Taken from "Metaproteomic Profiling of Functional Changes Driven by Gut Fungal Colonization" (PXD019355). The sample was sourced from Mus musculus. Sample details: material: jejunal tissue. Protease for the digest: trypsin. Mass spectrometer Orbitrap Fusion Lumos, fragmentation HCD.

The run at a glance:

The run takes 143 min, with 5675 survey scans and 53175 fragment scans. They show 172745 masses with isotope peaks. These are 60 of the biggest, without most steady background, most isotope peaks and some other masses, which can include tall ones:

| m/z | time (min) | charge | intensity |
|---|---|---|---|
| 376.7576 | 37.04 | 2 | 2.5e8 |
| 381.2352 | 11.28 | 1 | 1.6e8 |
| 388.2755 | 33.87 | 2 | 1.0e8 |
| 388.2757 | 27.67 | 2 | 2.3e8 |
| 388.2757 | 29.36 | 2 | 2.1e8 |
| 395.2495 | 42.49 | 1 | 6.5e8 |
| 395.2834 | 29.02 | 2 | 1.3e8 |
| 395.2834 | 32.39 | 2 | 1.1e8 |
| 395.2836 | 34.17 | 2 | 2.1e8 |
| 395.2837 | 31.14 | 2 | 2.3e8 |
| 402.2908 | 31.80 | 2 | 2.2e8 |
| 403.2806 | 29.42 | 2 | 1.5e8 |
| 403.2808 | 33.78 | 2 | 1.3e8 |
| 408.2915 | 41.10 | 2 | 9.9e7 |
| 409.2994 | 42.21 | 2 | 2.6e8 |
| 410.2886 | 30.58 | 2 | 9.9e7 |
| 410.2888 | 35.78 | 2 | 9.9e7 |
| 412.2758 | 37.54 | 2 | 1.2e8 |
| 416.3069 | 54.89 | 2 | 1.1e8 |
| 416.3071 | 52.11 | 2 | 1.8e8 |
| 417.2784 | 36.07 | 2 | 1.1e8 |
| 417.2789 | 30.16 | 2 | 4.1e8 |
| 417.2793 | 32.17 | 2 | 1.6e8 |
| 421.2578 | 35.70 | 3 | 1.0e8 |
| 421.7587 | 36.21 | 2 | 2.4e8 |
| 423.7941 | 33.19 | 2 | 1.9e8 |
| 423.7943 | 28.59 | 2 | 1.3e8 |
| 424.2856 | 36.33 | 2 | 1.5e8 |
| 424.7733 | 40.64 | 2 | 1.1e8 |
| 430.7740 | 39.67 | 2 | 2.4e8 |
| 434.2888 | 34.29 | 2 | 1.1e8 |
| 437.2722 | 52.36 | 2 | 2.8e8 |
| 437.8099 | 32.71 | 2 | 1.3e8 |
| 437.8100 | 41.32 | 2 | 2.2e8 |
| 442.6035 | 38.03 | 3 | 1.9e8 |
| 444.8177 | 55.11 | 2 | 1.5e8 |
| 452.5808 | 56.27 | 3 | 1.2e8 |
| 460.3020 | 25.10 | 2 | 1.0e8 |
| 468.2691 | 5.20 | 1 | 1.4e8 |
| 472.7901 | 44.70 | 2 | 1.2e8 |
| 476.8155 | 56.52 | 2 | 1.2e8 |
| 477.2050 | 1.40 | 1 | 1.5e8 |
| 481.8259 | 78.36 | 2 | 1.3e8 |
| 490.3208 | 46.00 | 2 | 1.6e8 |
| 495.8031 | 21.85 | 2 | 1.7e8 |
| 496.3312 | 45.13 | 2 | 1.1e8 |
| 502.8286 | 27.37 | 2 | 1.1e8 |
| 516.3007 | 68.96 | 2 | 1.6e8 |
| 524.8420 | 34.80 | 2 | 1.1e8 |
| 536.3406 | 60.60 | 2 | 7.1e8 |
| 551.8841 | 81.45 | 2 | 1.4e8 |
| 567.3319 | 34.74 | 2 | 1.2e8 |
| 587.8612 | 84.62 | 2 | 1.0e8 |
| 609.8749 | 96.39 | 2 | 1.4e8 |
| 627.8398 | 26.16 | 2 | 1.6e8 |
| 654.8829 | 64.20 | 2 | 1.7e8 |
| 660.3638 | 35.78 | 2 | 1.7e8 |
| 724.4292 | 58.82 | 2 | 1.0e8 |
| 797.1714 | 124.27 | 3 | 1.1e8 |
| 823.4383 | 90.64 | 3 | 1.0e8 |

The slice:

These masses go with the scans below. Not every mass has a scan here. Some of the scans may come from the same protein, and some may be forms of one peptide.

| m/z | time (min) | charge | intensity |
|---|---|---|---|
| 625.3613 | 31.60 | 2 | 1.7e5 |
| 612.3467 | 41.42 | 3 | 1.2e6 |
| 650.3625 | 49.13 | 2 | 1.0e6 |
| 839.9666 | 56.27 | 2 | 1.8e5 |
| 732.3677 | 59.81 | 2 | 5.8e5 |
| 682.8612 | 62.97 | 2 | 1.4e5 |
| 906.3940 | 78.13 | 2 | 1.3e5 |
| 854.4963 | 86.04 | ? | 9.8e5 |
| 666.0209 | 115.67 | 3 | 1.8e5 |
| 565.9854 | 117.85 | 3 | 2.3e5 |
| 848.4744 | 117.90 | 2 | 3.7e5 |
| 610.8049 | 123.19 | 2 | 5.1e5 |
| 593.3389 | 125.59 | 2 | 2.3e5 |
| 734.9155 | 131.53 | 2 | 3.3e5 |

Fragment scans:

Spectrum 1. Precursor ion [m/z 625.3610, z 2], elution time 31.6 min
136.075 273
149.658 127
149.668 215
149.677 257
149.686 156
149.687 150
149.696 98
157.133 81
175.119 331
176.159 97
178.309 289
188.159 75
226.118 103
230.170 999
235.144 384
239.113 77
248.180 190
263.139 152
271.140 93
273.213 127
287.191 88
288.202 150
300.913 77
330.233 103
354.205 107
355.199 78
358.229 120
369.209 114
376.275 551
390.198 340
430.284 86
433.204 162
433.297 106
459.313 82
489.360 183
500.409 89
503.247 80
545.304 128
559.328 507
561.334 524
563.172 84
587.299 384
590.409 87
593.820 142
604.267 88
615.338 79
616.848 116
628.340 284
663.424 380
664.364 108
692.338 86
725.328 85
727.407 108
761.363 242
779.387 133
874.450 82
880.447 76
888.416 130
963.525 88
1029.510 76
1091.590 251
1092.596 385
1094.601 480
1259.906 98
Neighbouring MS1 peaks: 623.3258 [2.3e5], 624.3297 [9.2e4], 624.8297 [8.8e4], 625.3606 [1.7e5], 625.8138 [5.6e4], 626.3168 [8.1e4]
Peptide candidates:
  [+229.1629]-GANDSSLK[+229.1629]: 0.95
From: Isoamyl acetate-hydrolyzing esterase 1 homolog (Iah1, Q9DB29)
Peak identities: 230.170 [tag ion], 376.275 [y1], 587.299 [b4], 663.424 [y4], 761.363 [b6], 489.360 [y2], 358.229 [b2], 616.848 [prec-17(2+)], 330.233 [a2], 963.525 [y7], 287.191 [b1], 874.450 [b7]

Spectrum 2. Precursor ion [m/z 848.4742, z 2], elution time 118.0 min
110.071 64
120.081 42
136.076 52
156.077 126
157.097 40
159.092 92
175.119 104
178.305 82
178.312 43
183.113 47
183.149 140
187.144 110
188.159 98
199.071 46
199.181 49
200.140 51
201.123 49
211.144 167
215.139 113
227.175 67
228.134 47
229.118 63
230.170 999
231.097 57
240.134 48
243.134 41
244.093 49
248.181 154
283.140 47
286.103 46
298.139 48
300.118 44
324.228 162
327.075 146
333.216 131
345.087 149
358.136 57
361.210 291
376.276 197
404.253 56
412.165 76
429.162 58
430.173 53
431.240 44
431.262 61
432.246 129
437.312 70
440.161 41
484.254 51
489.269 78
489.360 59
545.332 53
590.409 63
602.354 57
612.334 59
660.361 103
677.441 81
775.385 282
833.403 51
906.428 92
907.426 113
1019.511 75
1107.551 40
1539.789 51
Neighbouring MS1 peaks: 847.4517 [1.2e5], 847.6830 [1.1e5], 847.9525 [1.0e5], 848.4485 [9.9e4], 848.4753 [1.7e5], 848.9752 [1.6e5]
Peptide candidates:
  [+229.1629]-MALDDMISTLK[+229.1629]: 0.99
From: T-complex protein 1 subunit gamma (Cct3, P80318)
Peak identities: 230.170 [tag ion], 361.210 [b1], 775.385 [b5], 376.276 [y1], 333.216 [a1], 432.246 [b2], 660.361 [b4], 906.428 [b6], 677.441 [y4], 1019.511 [b7], 590.409 [y3], 489.360 [y2], 404.253 [a2], 545.332 [b3]

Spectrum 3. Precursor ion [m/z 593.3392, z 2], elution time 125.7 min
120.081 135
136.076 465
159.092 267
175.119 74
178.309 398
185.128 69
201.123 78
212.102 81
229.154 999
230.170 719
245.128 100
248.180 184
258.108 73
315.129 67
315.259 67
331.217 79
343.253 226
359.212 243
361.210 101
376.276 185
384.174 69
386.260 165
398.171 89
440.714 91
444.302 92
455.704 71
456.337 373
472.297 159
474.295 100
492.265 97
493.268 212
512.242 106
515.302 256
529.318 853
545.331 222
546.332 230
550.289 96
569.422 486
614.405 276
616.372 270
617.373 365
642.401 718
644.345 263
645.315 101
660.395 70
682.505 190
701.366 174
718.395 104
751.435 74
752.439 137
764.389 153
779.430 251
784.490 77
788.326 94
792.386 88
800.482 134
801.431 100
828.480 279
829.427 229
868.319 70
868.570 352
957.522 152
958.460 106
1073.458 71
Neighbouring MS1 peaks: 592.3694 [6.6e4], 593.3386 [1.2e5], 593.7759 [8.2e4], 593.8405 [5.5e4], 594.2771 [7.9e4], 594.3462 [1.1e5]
Peptide candidates:
  [+229.1629]-ELGIWEPL: 0.98
From: T-complex protein 1 subunit gamma (Cct3, P80318)
Peak identities: 229.154 [y2], 529.318 [b3], 230.170 [tag ion], 642.401 [b4], 828.480 [b5], 614.405 [a4], 159.092 [immonium W], 359.212 [b1], 472.297 [b2], 957.522 [b6], 800.482 [a5], 444.302 [a2], 331.217 [a1]

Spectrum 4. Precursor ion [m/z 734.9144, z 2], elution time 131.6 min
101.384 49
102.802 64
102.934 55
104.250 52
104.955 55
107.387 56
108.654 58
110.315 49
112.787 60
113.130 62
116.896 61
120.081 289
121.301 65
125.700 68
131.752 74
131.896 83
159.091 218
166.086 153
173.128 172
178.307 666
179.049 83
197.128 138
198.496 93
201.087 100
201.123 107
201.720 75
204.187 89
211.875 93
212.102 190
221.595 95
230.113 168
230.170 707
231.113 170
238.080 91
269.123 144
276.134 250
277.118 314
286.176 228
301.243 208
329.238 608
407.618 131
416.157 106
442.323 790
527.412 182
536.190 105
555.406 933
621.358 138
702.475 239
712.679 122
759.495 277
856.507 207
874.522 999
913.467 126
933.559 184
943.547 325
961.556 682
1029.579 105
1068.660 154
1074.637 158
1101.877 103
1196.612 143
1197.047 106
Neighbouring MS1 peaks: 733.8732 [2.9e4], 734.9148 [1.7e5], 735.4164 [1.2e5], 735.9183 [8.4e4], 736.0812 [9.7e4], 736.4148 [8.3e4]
Peptide candidates:
  [+229.1629]-VLLFGDSITQF: 0.99
From: Isoamyl acetate-hydrolyzing esterase 1 homolog (Iah1, Q9DB29)
Peak identities: 874.522 [b6], 555.406 [b3], 442.323 [b2], 230.170 [tag ion], 961.556 [b7], 329.238 [b1], 943.547 [b7-18], 277.118 [y2-17], 120.081 [immonium F], 759.495 [b5], 276.134 [y2-18], 702.475 [b4], 301.243 [a1], 856.507 [b6-18], 212.102 [internal TQ-18], 933.559 [a7], 527.412 [a3], 173.128 [internal SI-28], 230.113 [internal TQ], 1074.637 [b8], 166.086 [y1], 201.123 [internal SI]

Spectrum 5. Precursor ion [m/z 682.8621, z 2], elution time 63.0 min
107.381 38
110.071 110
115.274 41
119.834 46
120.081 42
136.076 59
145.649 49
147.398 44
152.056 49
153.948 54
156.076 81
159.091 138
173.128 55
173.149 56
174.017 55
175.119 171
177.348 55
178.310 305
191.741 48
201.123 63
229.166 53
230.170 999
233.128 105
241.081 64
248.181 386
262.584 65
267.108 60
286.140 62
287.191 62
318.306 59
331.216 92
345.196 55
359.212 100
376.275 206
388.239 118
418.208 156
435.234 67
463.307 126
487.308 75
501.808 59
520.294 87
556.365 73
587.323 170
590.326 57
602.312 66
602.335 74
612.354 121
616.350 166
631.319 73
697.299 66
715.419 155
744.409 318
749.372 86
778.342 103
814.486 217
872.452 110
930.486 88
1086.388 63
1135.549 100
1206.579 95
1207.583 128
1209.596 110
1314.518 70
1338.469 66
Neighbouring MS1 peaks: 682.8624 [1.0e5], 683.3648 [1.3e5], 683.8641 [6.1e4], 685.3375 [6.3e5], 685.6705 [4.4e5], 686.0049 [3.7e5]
Peptide candidates:
  [+229.1629]-TGVEQWPYR: 0.99
From: T-complex protein 1 subunit gamma (Cct3, P80318)
Peak identities: 230.170 [tag ion], 744.409 [b5], 175.119 [y1], 616.350 [b4], 418.208 [y3-17], 159.091 [immonium W], 388.239 [b2], 331.216 [b1], 930.486 [b6], 749.372 [y5], 487.308 [b3], 435.234 [y3], 286.140 [internal GVE], 136.076 [immonium Y]

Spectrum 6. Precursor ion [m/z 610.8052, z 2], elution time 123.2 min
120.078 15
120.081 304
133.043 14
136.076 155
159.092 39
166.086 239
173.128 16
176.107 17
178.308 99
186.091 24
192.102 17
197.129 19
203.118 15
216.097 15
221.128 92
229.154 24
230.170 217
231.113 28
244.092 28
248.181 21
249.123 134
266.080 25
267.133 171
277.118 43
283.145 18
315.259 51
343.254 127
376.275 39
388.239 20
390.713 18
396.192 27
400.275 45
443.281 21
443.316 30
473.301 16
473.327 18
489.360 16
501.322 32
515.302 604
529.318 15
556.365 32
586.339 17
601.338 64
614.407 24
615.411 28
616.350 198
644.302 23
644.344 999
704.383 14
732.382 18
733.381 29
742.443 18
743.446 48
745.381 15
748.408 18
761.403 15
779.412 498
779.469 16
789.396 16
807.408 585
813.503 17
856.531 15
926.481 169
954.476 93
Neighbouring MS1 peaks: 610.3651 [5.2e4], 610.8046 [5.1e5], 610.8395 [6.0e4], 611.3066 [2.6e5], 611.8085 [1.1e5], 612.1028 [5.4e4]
Peptide candidates:
  [+229.1629]-IGDEYFTF: 0.99
From: T-complex protein 1 subunit gamma (Cct3, P80318)
Peak identities: 644.344 [b4], 515.302 [b3], 807.408 [b5], 779.412 [a5], 120.081 [immonium F], 166.086 [y1], 230.170 [tag ion], 616.350 [a4], 267.133 [y2], 926.481 [a6], 136.076 [immonium Y], 249.123 [y2-18], 343.254 [b1], 954.476 [b6], 315.259 [a1], 400.275 [b2], 396.192 [y3-18], 789.396 [b5-18]

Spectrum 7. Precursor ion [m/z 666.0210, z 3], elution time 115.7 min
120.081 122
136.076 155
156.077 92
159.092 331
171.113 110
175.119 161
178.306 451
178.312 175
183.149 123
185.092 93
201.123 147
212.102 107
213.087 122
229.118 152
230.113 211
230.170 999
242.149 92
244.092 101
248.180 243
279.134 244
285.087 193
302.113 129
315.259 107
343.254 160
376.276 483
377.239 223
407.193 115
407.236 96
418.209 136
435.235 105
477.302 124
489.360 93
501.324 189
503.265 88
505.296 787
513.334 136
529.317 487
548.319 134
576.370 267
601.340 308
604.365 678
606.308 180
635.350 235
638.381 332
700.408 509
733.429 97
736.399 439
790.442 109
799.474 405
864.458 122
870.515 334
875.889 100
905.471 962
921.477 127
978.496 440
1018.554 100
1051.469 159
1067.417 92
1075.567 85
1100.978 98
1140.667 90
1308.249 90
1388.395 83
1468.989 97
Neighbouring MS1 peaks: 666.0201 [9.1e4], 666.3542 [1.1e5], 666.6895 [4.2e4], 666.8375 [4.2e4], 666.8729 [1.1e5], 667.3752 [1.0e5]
Peptide candidates:
  [+229.1629]-FQVWDLGGQTSIRPY: 0.99
From: ADP-ribosylation factor-like protein 1 (Arl1, P61211)
Peak identities: 230.170 [tag ion], 905.471 [b5], 505.296 [b2], 604.365 [b3], 978.496 [y9], 736.399 [y6], 159.092 [immonium W], 576.370 [a3], 279.134 [y2], 635.350 [y5], 377.239 [b1], 230.113 [internal QT], 136.076 [immonium Y], 229.118 [internal DL], 201.123 [internal SI], 418.209 [y3-17], 548.319 [y4], 302.113 [internal WD], 921.477 [y8], 477.302 [a2], 864.458 [y7], 120.081 [immonium F], 171.113 [internal LG], 790.442 [b4], 212.102 [internal QT-18], 435.235 [y3], 1018.554 [b6], 1075.567 [b7]

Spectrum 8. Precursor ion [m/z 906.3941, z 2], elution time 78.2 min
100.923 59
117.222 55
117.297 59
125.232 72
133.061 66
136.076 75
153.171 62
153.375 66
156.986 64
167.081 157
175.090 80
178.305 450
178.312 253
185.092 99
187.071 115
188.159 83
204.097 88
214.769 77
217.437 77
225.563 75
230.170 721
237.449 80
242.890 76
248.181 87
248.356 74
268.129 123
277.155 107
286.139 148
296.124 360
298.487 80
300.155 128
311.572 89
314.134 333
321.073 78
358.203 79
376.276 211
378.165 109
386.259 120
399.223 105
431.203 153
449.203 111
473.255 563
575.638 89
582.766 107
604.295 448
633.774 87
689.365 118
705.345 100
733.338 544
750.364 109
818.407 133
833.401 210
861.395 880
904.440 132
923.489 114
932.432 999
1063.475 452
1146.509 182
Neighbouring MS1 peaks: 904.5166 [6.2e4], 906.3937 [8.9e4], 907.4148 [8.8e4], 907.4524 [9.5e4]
Peptide candidates:
  [+229.1629]-QDMEQAMTPSEMAN: 0.99
From: ADP-ribosylation factor-like protein 1 (Arl1, P61211)
Peak identities: 932.432 [b6], 861.395 [b5], 230.170 [tag ion], 473.255 [b2], 733.338 [b4], 1063.475 [b7], 604.295 [b3], 296.124 [internal PSE-18], 314.134 [internal PSE], 833.401 [a5], 1146.509 [b8-18], 167.081 [internal PS-18], 286.139 [internal TPS], 904.440 [a6], 268.129 [internal TPS-18], 187.071 [y2-17], 705.345 [a4], 185.092 [internal PS], 204.097 [y2], 133.061 [y1]

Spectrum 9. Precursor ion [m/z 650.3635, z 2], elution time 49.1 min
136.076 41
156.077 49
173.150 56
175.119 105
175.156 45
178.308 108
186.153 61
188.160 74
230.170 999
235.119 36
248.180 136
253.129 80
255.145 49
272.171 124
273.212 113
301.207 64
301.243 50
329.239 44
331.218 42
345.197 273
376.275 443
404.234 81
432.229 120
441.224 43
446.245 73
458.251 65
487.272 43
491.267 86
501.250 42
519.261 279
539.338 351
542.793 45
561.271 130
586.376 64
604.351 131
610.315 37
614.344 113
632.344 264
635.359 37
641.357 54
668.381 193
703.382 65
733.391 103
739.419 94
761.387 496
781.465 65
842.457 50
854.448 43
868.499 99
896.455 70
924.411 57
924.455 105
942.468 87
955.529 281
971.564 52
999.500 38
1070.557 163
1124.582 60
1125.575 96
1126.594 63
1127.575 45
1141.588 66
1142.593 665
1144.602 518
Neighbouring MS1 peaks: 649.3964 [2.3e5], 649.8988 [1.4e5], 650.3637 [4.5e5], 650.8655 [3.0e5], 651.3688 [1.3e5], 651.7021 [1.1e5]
Peptide candidates:
  [+229.1629]-DSSLEYK[+229.1629]: 0.99
From: T-complex protein 1 subunit gamma (Cct3, P80318)
Peak identities: 230.170 [tag ion], 761.387 [b5], 376.275 [y1], 539.338 [y2], 955.529 [y6], 519.261 [b3], 345.197 [b1], 632.344 [b4], 668.381 [y3], 604.351 [a4], 432.229 [b2], 924.455 [b6], 733.391 [a5], 868.499 [y5], 491.267 [a3], 404.234 [a2], 896.455 [a6], 781.465 [y4], 641.357 [prec-18(2+)], 501.250 [b3-18], 136.076 [immonium Y]

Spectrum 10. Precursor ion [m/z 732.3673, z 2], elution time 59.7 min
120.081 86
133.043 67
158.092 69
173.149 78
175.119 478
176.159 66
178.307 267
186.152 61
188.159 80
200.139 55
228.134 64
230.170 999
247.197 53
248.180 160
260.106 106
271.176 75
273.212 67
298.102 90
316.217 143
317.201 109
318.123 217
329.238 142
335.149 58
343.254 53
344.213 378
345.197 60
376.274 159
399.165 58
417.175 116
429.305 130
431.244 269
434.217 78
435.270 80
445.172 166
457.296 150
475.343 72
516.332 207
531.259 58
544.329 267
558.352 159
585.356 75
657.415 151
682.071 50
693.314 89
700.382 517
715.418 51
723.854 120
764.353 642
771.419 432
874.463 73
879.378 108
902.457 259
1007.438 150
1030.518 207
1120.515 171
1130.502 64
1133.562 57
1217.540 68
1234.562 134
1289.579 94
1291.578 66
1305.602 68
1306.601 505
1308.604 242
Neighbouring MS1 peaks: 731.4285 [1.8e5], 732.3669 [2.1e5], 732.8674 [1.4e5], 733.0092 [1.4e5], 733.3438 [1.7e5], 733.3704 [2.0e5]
Peptide candidates:
  [+229.1629]-NLQDAMQVC[+57.0215]R: 0.99
From: T-complex protein 1 subunit gamma (Cct3, P80318)
Peak identities: 230.170 [tag ion], 764.353 [y6], 700.382 [b4], 175.119 [y1], 771.419 [b5], 344.213 [b1], 902.457 [b6], 318.123 [y2-17], 1030.518 [b7], 1120.515 [y9], 457.296 [b2], 1007.438 [y8], 316.217 [a1], 429.305 [a2], 723.854 [prec-17(2+)], 879.378 [y7], 260.106 [internal MQ], 693.314 [y5], 434.217 [y3], 585.356 [b3], 874.463 [a6], 158.092 [y1-17], 133.043 [immonium C(cam)], 228.134 [internal QV], 335.149 [y2], 200.139 [internal QV-28]

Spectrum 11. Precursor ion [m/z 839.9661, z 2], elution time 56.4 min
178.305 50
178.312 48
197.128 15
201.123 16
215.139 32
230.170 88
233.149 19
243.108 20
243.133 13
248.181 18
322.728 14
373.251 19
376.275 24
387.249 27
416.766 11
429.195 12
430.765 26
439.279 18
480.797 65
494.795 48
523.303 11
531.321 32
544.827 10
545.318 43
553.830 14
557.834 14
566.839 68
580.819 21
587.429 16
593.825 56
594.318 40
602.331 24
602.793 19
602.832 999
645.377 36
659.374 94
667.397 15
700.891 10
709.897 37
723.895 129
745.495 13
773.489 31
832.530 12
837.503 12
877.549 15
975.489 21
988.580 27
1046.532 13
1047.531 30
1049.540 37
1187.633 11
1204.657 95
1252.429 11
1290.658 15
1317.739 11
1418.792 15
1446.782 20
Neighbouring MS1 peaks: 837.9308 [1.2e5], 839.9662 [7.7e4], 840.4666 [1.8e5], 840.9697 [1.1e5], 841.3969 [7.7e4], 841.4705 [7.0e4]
Peptide candidates:
  [+229.1629]-K[+229.1629]GESQTDIEIT: 0.99
From: T-complex protein 1 subunit gamma (Cct3, P80318)
Peak identities: 602.832 [b7(2+)], 723.895 [b9(2+)], 1204.657 [b7], 659.374 [b8(2+)], 230.170 [tag ion], 593.825 [b7-18(2+)], 494.795 [b5(2+)], 545.318 [b6(2+)], 594.318 [b7-17(2+)], 215.139 [y2-18], 773.489 [b3], 988.580 [b5], 1446.782 [b9], 233.149 [y2], 587.429 [b1], 1418.792 [a9], 243.133 [internal IE], 745.495 [a3], 1317.739 [b8], 1187.633 [b7-17]

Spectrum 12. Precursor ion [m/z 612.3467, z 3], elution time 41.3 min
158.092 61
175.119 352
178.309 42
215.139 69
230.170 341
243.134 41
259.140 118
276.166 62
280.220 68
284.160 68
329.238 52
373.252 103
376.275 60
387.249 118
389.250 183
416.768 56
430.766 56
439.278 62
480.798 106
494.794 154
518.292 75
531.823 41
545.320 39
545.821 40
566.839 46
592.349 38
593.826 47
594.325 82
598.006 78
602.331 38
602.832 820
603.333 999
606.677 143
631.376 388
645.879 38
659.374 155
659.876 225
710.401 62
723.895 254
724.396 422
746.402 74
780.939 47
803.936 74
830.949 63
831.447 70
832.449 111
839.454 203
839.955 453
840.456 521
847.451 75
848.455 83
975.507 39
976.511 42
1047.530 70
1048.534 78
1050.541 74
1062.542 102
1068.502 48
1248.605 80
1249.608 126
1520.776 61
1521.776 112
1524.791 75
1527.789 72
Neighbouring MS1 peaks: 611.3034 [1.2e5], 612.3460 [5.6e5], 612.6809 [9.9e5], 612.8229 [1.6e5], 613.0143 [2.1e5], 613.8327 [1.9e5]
Relative to scan 11, this peptide measures about 156.10 Da heavier. Recurring here: that scan's b5(2+), b6(2+), b7(2+), b8(2+) and b9(2+). Moved by the same mass: that scan's y2 to 389.250 (y3 here).
Peptide candidates:
  [+229.1629]-K[+229.1629]GESQTDIEITR: 0.99
From: T-complex protein 1 subunit gamma (Cct3, P80318)
Peak identities: 603.333 [b7(2+)+i], 602.832 [b7(2+)], 724.396 [b9(2+)+i], 631.376 [y5], 175.119 [y1], 230.170 [tag ion], 723.895 [b9(2+)], 659.876 [b8(2+)+i], 389.250 [y3], 659.374 [b8(2+)], 494.794 [b5(2+)], 606.677 [prec-17(3+)], 387.249 [b3(2+)], 259.140 [y2-17], 1062.542 [y9], 1248.605 [y11], 847.451 [y7], 518.292 [y4], 746.402 [y6], 276.166 [y2], 158.092 [y1-17], 430.766 [b4(2+)], 593.826 [b7-18(2+)], 976.511 [y8+i], 545.821 [b6(2+)+i], 545.320 [b6(2+)], 975.507 [y8]

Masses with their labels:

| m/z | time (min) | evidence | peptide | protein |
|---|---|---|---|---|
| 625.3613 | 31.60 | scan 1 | [+229.1629]-GANDSSLK[+229.1629] | Iah1 |
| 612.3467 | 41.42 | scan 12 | [+229.1629]-K[+229.1629]GESQTDIEITR | Cct3 |
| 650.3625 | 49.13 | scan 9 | [+229.1629]-DSSLEYK[+229.1629] | Cct3 |
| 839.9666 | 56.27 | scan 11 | [+229.1629]-K[+229.1629]GESQTDIEIT | Cct3 |
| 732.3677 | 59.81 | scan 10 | [+229.1629]-NLQDAMQVC[+57.0215]R | Cct3 |
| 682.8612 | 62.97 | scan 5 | [+229.1629]-TGVEQWPYR | Cct3 |
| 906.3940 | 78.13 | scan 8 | [+229.1629]-QDMEQAMTPSEMAN | Arl1 |
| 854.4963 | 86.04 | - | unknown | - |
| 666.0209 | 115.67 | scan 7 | [+229.1629]-FQVWDLGGQTSIRPY | Arl1 |
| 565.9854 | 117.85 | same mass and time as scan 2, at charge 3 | [+229.1629]-MALDDMISTLK[+229.1629] | Cct3 |
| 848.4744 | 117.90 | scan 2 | [+229.1629]-MALDDMISTLK[+229.1629] | Cct3 |
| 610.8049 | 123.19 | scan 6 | [+229.1629]-IGDEYFTF | Cct3 |
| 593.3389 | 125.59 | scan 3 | [+229.1629]-ELGIWEPL | Cct3 |
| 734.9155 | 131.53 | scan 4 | [+229.1629]-VLLFGDSITQF | Iah1 |

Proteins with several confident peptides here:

- Scans 1 and 4: 2 peptides of Isoamyl acetate-hydrolyzing esterase 1 homolog (Iah1, Q9DB29). These scans cover residues 18-28 and 87-94 of its 249 residues.
- Scans 2, 3, 5, 6, 9, 10, 11 and 12: 8 peptides of T-complex protein 1 subunit gamma (Cct3, P80318). These scans cover residues 128-138, 242-260, 355-362, 390-399, 430-438 and 492-499 of its 545 residues.
- Scans 7 and 8: 2 peptides of ADP-ribosylation factor-like protein 1 (Arl1, P61211). These scans cover residues 63-77 and 128-141 of its 181 residues.